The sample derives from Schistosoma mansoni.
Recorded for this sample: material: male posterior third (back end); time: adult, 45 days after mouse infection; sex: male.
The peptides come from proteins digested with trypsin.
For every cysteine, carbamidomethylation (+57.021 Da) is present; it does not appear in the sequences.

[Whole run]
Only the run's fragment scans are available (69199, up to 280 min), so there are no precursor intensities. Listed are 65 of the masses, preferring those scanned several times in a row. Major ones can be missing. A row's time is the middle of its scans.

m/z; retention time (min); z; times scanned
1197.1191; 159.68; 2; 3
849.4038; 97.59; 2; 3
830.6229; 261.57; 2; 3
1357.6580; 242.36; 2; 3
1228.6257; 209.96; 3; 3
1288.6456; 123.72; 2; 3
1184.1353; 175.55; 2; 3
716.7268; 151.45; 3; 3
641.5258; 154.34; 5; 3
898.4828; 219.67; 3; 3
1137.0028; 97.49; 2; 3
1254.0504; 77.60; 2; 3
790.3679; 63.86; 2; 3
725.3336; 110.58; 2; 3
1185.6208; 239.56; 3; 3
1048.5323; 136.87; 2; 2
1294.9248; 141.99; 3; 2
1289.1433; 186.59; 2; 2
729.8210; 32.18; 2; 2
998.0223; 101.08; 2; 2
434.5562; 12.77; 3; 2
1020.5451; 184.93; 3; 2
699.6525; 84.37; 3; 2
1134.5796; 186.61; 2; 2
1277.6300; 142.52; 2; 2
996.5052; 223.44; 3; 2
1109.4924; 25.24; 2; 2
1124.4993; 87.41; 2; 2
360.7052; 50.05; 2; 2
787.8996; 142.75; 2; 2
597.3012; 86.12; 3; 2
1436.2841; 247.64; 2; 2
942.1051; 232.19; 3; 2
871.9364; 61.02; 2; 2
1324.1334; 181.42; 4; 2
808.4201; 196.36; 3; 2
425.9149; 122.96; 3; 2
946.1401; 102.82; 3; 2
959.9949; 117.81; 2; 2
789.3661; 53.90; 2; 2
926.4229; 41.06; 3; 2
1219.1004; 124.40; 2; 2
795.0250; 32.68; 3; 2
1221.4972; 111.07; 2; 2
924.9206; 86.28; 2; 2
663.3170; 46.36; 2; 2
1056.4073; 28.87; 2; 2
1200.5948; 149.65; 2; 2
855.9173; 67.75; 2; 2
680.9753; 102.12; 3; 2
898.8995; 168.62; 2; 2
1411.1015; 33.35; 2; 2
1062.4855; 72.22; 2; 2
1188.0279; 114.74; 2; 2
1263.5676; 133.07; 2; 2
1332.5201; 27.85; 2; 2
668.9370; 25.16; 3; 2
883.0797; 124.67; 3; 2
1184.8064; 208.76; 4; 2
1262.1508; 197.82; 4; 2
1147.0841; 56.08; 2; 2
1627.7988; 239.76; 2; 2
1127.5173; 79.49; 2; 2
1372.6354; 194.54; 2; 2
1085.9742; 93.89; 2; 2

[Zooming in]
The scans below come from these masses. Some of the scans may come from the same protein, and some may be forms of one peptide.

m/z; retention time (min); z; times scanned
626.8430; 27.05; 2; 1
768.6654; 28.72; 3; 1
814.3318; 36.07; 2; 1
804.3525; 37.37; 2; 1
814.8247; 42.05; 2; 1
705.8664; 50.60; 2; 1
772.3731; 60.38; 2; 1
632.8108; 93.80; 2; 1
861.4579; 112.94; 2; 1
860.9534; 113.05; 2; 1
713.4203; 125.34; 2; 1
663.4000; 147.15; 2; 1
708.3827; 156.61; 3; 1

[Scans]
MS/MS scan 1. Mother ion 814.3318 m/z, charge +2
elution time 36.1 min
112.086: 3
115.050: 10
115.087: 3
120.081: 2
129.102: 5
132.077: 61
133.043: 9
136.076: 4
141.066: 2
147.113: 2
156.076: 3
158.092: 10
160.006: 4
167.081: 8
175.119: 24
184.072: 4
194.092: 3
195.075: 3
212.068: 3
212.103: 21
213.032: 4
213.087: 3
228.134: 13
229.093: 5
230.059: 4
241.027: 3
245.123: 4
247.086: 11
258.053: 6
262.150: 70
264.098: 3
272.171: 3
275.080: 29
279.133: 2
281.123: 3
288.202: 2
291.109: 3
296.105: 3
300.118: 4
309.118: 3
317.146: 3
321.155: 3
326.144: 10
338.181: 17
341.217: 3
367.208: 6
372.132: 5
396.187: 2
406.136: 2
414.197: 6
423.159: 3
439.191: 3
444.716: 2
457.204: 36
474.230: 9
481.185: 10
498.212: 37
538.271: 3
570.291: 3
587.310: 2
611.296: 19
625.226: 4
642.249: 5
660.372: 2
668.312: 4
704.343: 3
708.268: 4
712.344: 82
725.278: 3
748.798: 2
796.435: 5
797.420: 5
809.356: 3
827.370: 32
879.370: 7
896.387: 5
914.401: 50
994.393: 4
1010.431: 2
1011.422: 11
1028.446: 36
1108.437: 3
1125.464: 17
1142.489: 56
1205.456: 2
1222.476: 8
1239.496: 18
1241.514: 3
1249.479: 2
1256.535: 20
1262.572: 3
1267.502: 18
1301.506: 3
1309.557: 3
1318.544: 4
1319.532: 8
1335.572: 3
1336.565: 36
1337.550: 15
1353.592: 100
Sequence: NCPNNNSDTLCYR (high)
From: Putative cellular nucleic acid binding protein (A0A3Q0KTT1)
Annotation: 112.09 -> Imm-R-NH3; 133.04 -> Imm-C(cam); 136.08 -> Imm-Y; 158.09 -> y1-NH3; 175.12 -> y1; 212.10 -> int PN; 229.09 -> int NN; 247.09 -> a2; 258.05 -> b2-NH3; 275.08 -> b2; 321.16 -> y2-NH3; 326.14 -> int PNN; 338.18 -> y2; 372.13 -> b3; 481.19 -> y3-NH3; 498.21 -> y3; 611.30 -> y4; 642.25 -> int PNNNSD; 712.34 -> y5; 748.80 -> y12-NH3++; 809.36 -> y6-H2O; 827.37 -> y6; 896.39 -> y7-H2O; 914.40 -> y7; 1010.43 -> y8-H2O; 1011.42 -> y8-NH3; 1028.45 -> y8; 1125.46 -> y9-NH3; 1142.49 -> y9; 1239.50 -> y10-NH3; 1256.54 -> y10; 1335.57 -> y11-H2O; 1336.57 -> y11-NH3; 1353.59 -> y11

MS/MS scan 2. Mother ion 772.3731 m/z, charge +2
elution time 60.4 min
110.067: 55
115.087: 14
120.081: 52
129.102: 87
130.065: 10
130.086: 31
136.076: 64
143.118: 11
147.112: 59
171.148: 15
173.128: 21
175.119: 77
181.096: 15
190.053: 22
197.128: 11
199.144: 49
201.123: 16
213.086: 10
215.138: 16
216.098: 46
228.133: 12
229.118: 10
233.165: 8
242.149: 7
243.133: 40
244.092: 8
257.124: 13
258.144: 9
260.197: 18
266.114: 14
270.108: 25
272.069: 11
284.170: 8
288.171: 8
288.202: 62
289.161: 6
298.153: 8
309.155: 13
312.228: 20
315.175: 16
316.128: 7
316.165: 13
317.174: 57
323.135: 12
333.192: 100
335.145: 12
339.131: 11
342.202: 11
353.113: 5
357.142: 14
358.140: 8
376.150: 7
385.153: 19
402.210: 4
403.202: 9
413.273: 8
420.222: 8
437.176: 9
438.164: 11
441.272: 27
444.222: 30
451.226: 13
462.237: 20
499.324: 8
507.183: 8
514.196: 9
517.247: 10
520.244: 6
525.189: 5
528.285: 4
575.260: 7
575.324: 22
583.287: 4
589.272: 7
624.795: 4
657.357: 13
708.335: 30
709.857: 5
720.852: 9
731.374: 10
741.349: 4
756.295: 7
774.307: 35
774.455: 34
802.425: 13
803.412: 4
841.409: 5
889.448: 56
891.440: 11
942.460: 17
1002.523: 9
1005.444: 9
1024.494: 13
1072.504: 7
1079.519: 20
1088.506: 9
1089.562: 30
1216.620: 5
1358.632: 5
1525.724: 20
Sequence: QGPGDSISATINNNR (high)
From: RNA helicase (G4LVC7)
Annotation: 175.12 -> y1; 266.11 -> b3-NH3; 289.16 -> y2; 323.14 -> b4-NH3; 403.20 -> y3; 437.18 -> b5-H2O; 438.16 -> b5-NH3; 517.25 -> y4; 525.19 -> b6-NH3; 708.34 -> y14++; 731.37 -> y6; 802.43 -> y7; 889.45 -> y8; 1002.52 -> y9; 1089.56 -> y10

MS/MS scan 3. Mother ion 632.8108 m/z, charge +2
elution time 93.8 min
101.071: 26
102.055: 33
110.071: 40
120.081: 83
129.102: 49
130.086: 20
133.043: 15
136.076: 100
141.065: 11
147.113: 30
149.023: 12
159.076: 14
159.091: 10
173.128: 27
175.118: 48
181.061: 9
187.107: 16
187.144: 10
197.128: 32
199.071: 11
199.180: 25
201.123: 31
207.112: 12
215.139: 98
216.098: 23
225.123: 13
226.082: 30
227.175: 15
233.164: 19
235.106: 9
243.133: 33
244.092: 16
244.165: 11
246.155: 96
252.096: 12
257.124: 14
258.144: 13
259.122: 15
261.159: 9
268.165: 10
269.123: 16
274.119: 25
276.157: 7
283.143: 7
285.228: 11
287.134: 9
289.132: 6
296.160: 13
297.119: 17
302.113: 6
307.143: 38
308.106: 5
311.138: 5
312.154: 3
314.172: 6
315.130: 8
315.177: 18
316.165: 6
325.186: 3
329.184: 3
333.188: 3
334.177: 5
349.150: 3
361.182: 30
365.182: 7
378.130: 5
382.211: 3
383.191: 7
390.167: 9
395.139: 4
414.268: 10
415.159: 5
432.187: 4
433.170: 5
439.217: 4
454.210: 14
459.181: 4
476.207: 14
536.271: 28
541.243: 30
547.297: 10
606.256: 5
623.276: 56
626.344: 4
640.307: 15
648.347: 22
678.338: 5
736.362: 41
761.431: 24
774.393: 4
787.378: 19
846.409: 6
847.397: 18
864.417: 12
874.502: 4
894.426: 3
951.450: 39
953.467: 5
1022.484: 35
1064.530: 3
Sequence: ELASQIFDDAR (high)
From: RNA helicase (G4LVC7)
Annotation: 101.07 -> Imm-Q; 102.06 -> a1; 120.08 -> Imm-F; 175.12 -> y1; 215.14 -> a2; 225.12 -> b2-H2O; 243.13 -> b2; 246.16 -> y2; 269.12 -> int ASQ-H2O; 287.13 -> int ASQ; 296.16 -> b3-H2O; 314.17 -> b3; 329.18 -> int SQI; 361.18 -> y3; 378.13 -> int FDD; 383.19 -> b4-H2O; 459.18 -> y4-NH3; 476.21 -> y4; 623.28 -> y5; 736.36 -> y6; 846.41 -> y7-H2O; 847.40 -> y7-NH3; 864.42 -> y7; 951.45 -> y8; 1022.48 -> y9
Probably co-isolated: ENAYFVSFCK (2+, m/z 632.79): 147.11 -> y1; 244.09 -> b2; 307.14 -> y2; 315.13 -> b3; 454.21 -> y3; 541.24 -> y4; 640.31 -> y5; 787.38 -> y6

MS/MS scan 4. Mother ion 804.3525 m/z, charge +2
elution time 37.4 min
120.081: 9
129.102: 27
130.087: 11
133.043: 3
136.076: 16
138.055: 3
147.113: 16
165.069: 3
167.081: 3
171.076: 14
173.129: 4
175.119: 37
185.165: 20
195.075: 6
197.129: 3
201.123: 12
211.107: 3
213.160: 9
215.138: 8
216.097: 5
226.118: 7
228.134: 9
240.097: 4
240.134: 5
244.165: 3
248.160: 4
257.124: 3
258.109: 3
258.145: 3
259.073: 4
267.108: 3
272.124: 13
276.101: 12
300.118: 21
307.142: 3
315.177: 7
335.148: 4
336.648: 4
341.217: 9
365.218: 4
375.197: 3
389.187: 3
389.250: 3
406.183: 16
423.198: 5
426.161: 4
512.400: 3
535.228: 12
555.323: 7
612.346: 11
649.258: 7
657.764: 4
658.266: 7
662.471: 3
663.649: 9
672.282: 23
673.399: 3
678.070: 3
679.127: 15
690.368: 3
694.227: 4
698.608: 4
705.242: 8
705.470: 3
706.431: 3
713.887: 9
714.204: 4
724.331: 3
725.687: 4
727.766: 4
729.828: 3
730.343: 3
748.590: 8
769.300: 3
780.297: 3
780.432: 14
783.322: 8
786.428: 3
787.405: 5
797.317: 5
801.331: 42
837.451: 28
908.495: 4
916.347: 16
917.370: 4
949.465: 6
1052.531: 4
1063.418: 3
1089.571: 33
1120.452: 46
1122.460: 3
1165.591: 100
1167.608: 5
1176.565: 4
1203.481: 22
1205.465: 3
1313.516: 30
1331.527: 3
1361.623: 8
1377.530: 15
Sequence: LVQM[Oxidation]GFDEHEACR (high)
From: E2 ubiquitin-conjugating enzyme (A0A3Q0KIF4)
Annotation: 120.08 -> Imm-F; 133.04 -> Imm-C(cam); 175.12 -> y1; 185.17 -> a2; 213.16 -> b2; 335.15 -> y2; 341.22 -> b3; 406.18 -> y3; 535.23 -> y4; 672.28 -> y5; 783.32 -> y6-H2O; 801.33 -> y6; 916.35 -> y7; 1063.42 -> y8; 1120.45 -> y9; 1203.48 -> y10-CH4SO; 1377.53 -> y11-H2O

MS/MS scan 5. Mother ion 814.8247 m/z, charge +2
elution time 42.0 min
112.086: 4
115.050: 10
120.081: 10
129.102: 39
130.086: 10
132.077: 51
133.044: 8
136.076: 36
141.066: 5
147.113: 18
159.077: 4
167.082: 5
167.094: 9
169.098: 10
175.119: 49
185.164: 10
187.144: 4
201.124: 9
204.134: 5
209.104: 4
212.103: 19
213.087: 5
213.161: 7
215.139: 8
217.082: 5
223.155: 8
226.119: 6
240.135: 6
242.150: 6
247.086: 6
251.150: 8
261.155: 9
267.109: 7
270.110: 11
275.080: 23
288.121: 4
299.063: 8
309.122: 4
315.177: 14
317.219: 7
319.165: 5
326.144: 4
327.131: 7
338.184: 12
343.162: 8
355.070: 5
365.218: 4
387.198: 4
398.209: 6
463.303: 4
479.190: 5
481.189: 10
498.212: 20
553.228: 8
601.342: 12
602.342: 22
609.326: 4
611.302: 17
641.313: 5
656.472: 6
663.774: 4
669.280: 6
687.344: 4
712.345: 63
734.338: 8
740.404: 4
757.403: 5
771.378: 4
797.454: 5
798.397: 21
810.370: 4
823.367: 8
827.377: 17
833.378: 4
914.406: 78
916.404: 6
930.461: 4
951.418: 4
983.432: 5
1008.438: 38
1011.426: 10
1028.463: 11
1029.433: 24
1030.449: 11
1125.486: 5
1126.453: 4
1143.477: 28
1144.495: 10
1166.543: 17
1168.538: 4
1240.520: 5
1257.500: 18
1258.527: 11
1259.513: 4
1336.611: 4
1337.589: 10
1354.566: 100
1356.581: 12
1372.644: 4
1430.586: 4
Relative to scan 1, the neutral mass is about 0.99 Da heavier. Recurring here: scan 1's b2, y1, y2, y3, y4, y5, y6 and y7. Moved by the same mass: that scan's y8 to 1029.43, y9 to 1143.48, y10 to 1257.50, y11 to 1354.57.
Sequence: NCPNNN[Deamidated]SDTLCYR (fairly high)
From: Putative cellular nucleic acid binding protein (A0A3Q0KTT1)
Annotation: 112.09 -> Imm-R-NH3; 133.04 -> Imm-C(cam); 136.08 -> Imm-Y; 175.12 -> y1; 187.14 -> int TL-CO; 212.10 -> int PN; 215.14 -> int TL; 217.08 -> int DT; 247.09 -> a2; 275.08 -> b2; 326.14 -> int PNN; 338.18 -> y2; 481.19 -> y3-NH3; 498.21 -> y3; 611.30 -> y4; 669.28 -> y11-NH3++; 712.35 -> y5; 827.38 -> y6; 914.41 -> y7; 1011.43 -> y8-H2O; 1029.43 -> y8; 1126.45 -> y9-NH3; 1143.48 -> y9; 1257.50 -> y10; 1354.57 -> y11

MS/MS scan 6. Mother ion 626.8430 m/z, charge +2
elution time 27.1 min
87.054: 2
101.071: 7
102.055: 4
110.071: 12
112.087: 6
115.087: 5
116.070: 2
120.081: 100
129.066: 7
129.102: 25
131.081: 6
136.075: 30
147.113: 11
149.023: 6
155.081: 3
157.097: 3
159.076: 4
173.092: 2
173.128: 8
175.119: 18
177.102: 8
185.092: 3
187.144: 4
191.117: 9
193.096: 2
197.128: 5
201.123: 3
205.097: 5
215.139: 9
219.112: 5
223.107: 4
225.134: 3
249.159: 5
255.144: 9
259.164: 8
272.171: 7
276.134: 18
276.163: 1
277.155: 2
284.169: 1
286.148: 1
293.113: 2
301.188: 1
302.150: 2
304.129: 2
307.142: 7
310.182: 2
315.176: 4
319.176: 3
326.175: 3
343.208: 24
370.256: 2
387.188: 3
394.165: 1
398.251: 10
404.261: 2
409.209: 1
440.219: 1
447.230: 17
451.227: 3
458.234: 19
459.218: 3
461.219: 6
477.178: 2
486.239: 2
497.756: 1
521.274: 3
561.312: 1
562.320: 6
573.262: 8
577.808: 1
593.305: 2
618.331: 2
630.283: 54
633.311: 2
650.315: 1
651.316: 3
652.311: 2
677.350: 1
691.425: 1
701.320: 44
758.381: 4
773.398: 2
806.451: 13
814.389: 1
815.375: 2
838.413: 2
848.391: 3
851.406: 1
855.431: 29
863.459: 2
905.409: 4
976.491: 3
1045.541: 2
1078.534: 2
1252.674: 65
Sequence: AGLRPPVDGSQR (high)
From: Rna-binding ras-gap sh3 binding protein related (A0A3Q0KDZ3)
Annotation: 101.07 -> a2; 112.09 -> Imm-R-NH3; 129.07 -> b2; 175.12 -> y1; 286.15 -> y2-NH3; 370.26 -> a4; 398.25 -> b4; 447.23 -> y4; 497.76 -> y9-NH3++; 618.33 -> prec-NH3++; 691.43 -> b7; 758.38 -> y7; 806.45 -> b8; 855.43 -> y8; 1252.67 -> prec

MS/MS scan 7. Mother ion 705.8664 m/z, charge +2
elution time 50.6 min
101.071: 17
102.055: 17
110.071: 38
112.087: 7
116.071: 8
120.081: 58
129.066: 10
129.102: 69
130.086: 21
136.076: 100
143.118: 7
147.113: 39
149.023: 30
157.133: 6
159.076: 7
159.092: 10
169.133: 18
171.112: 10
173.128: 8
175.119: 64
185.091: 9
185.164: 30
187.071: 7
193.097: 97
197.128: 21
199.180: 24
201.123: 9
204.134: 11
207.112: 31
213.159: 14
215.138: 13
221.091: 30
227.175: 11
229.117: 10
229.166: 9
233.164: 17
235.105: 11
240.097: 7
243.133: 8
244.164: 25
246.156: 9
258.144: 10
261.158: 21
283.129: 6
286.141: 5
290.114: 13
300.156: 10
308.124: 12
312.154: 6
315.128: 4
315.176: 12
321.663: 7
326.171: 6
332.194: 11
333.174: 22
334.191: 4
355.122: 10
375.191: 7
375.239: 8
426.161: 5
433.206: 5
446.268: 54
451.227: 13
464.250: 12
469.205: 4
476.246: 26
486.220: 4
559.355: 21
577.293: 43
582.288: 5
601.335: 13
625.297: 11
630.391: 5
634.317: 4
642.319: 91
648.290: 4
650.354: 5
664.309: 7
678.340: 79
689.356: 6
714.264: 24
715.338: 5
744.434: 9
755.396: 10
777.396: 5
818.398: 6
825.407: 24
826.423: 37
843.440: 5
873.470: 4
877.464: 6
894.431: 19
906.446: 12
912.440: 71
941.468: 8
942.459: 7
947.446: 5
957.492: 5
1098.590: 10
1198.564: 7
Sequence: IVEQDALPPSGER (fairly high)
From: RNA helicase (G4LVC7)
Annotation: 101.07 -> Imm-Q; 102.06 -> Imm-E; 112.09 -> Imm-R-NH3; 175.12 -> y1; 185.16 -> a2; 213.16 -> b2; 321.66 -> y6++; 625.30 -> y6-NH3; 642.32 -> y6; 755.40 -> y7; 941.47 -> y9; 1198.56 -> y11

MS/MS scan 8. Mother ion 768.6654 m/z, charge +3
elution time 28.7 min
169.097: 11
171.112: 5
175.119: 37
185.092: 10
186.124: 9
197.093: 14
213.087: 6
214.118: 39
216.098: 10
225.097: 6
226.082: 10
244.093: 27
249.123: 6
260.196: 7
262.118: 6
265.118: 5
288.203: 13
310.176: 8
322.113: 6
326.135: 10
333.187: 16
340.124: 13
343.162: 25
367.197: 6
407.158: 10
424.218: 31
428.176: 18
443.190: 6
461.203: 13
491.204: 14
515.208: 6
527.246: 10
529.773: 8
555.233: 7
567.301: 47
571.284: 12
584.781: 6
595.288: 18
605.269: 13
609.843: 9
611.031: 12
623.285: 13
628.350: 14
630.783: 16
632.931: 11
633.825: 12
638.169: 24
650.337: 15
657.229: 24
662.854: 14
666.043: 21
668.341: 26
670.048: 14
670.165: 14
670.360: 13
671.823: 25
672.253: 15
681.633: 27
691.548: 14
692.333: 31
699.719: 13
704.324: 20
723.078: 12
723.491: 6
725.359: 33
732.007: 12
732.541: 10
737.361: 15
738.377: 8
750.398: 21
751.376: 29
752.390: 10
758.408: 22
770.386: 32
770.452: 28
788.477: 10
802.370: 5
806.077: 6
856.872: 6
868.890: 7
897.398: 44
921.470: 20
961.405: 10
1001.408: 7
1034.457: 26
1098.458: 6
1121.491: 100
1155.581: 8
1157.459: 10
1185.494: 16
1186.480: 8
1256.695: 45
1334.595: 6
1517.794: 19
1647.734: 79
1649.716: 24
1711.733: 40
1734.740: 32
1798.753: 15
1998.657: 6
Sequence: VNEYSPSENVSHCSM[Oxidation]PHSAR (high)
From: Rna-binding ras-gap sh3 binding protein related (A0A3Q0KDZ3)
Annotation: 175.12 -> y1; 186.12 -> a2; 197.09 -> b2-NH3; 214.12 -> b2; 326.14 -> b3-NH3; 333.19 -> y3; 343.16 -> b3; 567.30 -> y5; 650.34 -> y6-CH4SO; 897.40 -> y8-CH4SO; 961.41 -> y8; 1034.46 -> y9-CH4SO; 1098.46 -> y9; 1121.49 -> y10-CH4SO; 1185.49 -> y10; 1334.60 -> y12-CH4SO; 1647.73 -> y15-CH4SO; 1711.73 -> y15; 1798.75 -> y16

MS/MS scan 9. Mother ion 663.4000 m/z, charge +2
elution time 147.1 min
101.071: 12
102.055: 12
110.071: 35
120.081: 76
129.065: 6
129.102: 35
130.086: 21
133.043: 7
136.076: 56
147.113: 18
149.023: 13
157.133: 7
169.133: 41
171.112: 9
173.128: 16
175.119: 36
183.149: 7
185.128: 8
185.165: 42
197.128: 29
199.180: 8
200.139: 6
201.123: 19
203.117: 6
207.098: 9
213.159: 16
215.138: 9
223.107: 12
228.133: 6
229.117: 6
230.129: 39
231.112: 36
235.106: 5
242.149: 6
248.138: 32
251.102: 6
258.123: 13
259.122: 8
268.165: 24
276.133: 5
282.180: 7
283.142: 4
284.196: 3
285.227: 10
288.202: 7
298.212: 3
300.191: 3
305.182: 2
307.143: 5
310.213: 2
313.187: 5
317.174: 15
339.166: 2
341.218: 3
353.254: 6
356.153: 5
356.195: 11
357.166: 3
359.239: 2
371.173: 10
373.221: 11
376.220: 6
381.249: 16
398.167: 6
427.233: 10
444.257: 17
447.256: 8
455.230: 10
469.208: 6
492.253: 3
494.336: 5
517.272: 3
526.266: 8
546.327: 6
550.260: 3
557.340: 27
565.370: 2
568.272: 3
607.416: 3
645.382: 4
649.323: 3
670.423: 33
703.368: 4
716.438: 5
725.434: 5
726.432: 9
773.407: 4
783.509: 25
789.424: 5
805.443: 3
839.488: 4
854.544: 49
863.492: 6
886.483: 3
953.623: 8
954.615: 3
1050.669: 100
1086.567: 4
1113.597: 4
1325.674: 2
Sequence: QFPVALILAPTR (high)
From: RNA helicase (G4LVC7)
Annotation: 101.07 -> a1; 120.08 -> Imm-F; 175.12 -> y1; 248.14 -> a2; 258.12 -> b2-H2O; 268.17 -> int PVA; 276.13 -> b2; 282.18 -> int LAP; 284.20 -> int VAL; 298.21 -> int ALI; 356.20 -> y3-NH3; 373.22 -> y3; 381.25 -> int PVAL; 427.23 -> y4-NH3; 444.26 -> y4; 455.23 -> b4-NH3; 494.34 -> int PVALI; 526.27 -> b5-NH3; 557.34 -> y5; 607.42 -> int PVALIL; 670.42 -> y6; 783.51 -> y7; 854.54 -> y8; 953.62 -> y9; 1050.67 -> y10

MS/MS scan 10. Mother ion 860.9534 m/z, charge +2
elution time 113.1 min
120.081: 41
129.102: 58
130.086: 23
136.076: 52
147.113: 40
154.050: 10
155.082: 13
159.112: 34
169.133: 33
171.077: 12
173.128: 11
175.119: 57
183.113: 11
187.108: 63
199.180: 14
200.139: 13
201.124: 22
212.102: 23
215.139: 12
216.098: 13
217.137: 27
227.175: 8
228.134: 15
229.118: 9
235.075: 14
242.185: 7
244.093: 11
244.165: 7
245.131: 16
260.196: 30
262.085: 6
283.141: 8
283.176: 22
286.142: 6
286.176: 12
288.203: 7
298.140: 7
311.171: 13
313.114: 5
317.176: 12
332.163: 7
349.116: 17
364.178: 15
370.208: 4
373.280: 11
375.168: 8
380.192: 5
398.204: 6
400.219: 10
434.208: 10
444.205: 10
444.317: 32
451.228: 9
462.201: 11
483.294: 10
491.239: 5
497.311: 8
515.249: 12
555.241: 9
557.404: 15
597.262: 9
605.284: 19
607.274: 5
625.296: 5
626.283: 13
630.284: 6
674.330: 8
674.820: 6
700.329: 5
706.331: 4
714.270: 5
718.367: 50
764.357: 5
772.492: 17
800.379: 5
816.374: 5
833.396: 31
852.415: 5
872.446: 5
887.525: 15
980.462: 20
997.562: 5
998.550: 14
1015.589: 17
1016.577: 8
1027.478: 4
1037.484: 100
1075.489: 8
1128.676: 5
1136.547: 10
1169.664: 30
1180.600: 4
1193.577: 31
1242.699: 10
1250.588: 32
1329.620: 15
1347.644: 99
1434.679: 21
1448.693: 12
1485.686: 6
Sequence: IMSM[Oxidation]NLQDSQIAILK (high)
From: Rna-binding ras-gap sh3 binding protein related (A0A3Q0KDZ3)
Annotation: 129.10 -> y1-H2O; 130.09 -> y1-NH3; 147.11 -> y1; 217.14 -> a2; 242.19 -> y2-H2O; 245.13 -> b2; 260.20 -> y2; 332.16 -> b3; 373.28 -> y3; 444.32 -> y4; 557.40 -> y5; 706.33 -> b6; 772.49 -> y7; 816.37 -> b7-H2O; 887.53 -> y8; 997.56 -> y9-H2O; 998.55 -> y9-NH3; 1015.59 -> y9; 1128.68 -> y10; 1242.70 -> y11

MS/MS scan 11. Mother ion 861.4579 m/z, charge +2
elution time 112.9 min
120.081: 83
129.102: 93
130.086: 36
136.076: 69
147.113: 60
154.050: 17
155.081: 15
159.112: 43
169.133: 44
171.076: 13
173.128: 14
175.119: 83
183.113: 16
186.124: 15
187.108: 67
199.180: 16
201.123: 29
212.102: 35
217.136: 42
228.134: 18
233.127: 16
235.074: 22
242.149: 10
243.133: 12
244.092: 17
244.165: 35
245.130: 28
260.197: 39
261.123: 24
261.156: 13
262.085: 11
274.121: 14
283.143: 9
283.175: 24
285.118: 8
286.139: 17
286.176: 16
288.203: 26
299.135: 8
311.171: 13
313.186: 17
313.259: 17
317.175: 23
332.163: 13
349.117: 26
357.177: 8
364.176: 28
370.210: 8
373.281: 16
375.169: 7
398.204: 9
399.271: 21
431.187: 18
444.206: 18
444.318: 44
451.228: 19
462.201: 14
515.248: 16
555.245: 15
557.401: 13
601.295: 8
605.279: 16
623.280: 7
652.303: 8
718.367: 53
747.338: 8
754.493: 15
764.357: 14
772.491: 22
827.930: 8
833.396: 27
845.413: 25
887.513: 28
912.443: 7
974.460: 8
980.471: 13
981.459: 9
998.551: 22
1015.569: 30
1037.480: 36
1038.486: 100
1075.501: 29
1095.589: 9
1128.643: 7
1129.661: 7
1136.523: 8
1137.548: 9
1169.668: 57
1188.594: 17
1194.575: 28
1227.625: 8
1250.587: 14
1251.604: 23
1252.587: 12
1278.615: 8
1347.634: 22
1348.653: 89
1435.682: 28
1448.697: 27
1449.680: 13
Sequence: IMSM[Oxidation]NLQDSQIAILK via the M+1 peak (fairly high)
From: Rna-binding ras-gap sh3 binding protein related (A0A3Q0KDZ3)
Annotation: 129.10 -> y1-H2O; 130.09 -> y1-NH3; 147.11 -> y1; 217.14 -> a2; 245.13 -> b2; 260.20 -> y2; 332.16 -> b3; 373.28 -> y3; 444.32 -> y4; 557.40 -> y5; 772.49 -> y7; 887.51 -> y8; 998.55 -> y9-NH3; 1015.57 -> y9; 1128.64 -> y10

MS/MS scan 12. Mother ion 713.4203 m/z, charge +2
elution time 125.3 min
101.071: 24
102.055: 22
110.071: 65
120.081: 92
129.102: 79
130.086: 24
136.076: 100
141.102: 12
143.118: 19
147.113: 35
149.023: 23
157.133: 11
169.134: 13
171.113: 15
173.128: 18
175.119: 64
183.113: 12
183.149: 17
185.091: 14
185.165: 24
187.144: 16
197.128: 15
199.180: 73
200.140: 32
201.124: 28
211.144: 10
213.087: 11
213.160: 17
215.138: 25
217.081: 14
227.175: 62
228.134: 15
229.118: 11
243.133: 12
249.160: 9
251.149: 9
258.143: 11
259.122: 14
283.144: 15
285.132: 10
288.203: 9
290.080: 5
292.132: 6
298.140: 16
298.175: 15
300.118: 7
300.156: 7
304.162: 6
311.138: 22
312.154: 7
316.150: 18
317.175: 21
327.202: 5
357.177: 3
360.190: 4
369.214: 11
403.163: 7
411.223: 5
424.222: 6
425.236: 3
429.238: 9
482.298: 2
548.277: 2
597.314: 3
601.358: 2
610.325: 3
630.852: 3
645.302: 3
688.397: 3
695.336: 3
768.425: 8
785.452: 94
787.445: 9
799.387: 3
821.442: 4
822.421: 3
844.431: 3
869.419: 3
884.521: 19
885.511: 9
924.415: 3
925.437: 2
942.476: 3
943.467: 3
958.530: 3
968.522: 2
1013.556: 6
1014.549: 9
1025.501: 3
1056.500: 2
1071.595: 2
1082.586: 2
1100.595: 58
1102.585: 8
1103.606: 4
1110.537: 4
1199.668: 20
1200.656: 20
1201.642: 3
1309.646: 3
Sequence: ILVSEVPSLAIER (high)
From: Putative dna-directed RNA polymerase I (G4VD46)
Annotation: 102.06 -> Imm-E; 175.12 -> y1; 199.18 -> a2; 227.18 -> b2; 298.14 -> int VSE-H2O; 298.18 -> int PSL; 304.16 -> y2; 316.15 -> int VSE; 369.21 -> int PSLA; 429.24 -> int LVSE; 482.30 -> int PSLAI; 601.36 -> y5; 688.40 -> y6; 768.43 -> y7-NH3; 785.45 -> y7; 884.52 -> y8; 1013.56 -> y9; 1082.59 -> y10-H2O; 1100.60 -> y10; 1199.67 -> y11

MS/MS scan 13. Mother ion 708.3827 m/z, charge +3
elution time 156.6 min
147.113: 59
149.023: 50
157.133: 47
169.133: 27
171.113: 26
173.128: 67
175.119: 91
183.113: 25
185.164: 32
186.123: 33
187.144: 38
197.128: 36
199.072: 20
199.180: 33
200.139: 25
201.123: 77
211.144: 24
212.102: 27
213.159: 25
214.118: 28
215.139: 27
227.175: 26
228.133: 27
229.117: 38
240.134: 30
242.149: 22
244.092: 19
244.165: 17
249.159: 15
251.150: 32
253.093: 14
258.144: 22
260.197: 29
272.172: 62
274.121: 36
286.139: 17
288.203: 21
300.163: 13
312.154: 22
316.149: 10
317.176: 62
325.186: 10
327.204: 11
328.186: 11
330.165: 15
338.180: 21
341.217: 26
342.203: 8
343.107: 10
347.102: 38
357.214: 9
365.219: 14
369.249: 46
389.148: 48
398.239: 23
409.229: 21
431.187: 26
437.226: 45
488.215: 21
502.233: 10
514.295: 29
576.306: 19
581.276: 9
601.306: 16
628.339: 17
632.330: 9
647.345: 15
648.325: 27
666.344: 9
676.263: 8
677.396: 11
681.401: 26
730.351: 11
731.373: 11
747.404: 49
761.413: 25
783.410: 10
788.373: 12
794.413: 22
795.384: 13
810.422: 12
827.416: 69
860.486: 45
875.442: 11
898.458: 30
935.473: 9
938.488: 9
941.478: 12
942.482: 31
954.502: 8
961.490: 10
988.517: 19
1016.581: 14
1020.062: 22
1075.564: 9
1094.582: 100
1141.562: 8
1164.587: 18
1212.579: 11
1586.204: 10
Sequence: IWHPNISSATGVICLDVLK (high)
From: E2 ubiquitin-conjugating enzyme (A0A3Q0KIF4)
Annotation: 147.11 -> y1; 260.20 -> y2; 272.17 -> a2; 316.15 -> b5-NH3++; 409.23 -> a3; 437.23 -> b3; 632.33 -> b12++; 648.33 -> b5; 747.40 -> y6; 761.41 -> b6; 860.49 -> y7; 935.47 -> b8; 988.52 -> b9-H2O; 1016.58 -> y9; 1164.59 -> b11

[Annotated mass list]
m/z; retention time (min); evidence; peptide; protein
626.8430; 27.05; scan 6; AGLRPPVDGSQR; Rna-binding ras-gap sh3 binding protein related (A0A3Q0KDZ3)
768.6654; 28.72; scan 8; VNEYSPSENVSHCSM[Oxidation]PHSAR; Rna-binding ras-gap sh3 binding protein related (A0A3Q0KDZ3)
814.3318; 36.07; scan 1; NCPNNNSDTLCYR; Putative cellular nucleic acid binding protein (A0A3Q0KTT1)
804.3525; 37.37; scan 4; LVQM[Oxidation]GFDEHEACR; E2 ubiquitin-conjugating enzyme (A0A3Q0KIF4)
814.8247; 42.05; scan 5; NCPNNN[Deamidated]SDTLCYR; Putative cellular nucleic acid binding protein (A0A3Q0KTT1)
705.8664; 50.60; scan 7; IVEQDALPPSGER; RNA helicase (G4LVC7)
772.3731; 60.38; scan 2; QGPGDSISATINNNR; RNA helicase (G4LVC7)
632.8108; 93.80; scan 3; ELASQIFDDAR; RNA helicase (G4LVC7)
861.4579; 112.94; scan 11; IMSM[Oxidation]NLQDSQIAILK via the M+1 peak; Rna-binding ras-gap sh3 binding protein related (A0A3Q0KDZ3)
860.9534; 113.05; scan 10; IMSM[Oxidation]NLQDSQIAILK; Rna-binding ras-gap sh3 binding protein related (A0A3Q0KDZ3)
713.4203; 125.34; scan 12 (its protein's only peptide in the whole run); ILVSEVPSLAIER; Putative dna-directed RNA polymerase I (G4VD46) (rests on one peptide)
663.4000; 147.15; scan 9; QFPVALILAPTR; RNA helicase (G4LVC7)
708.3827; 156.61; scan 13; IWHPNISSATGVICLDVLK; E2 ubiquitin-conjugating enzyme (A0A3Q0KIF4)

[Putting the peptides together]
- Scans 2, 3, 7 and 9: 4 peptides of RNA helicase (G4LVC7). These scans cover residues 238-252, 255-277 and 354-366 of its 637 residues.
- Scans 4 and 13: 2 peptides of E2 ubiquitin-conjugating enzyme (A0A3Q0KIF4). These scans cover residues 111-129 and 201-213 of its 231 residues.
- Scans 6, 8, 10 and 11: 3 peptides of Rna-binding ras-gap sh3 binding protein related (A0A3Q0KDZ3). These scans cover residues 74-88, 162-181 and 295-306 of its 378 residues.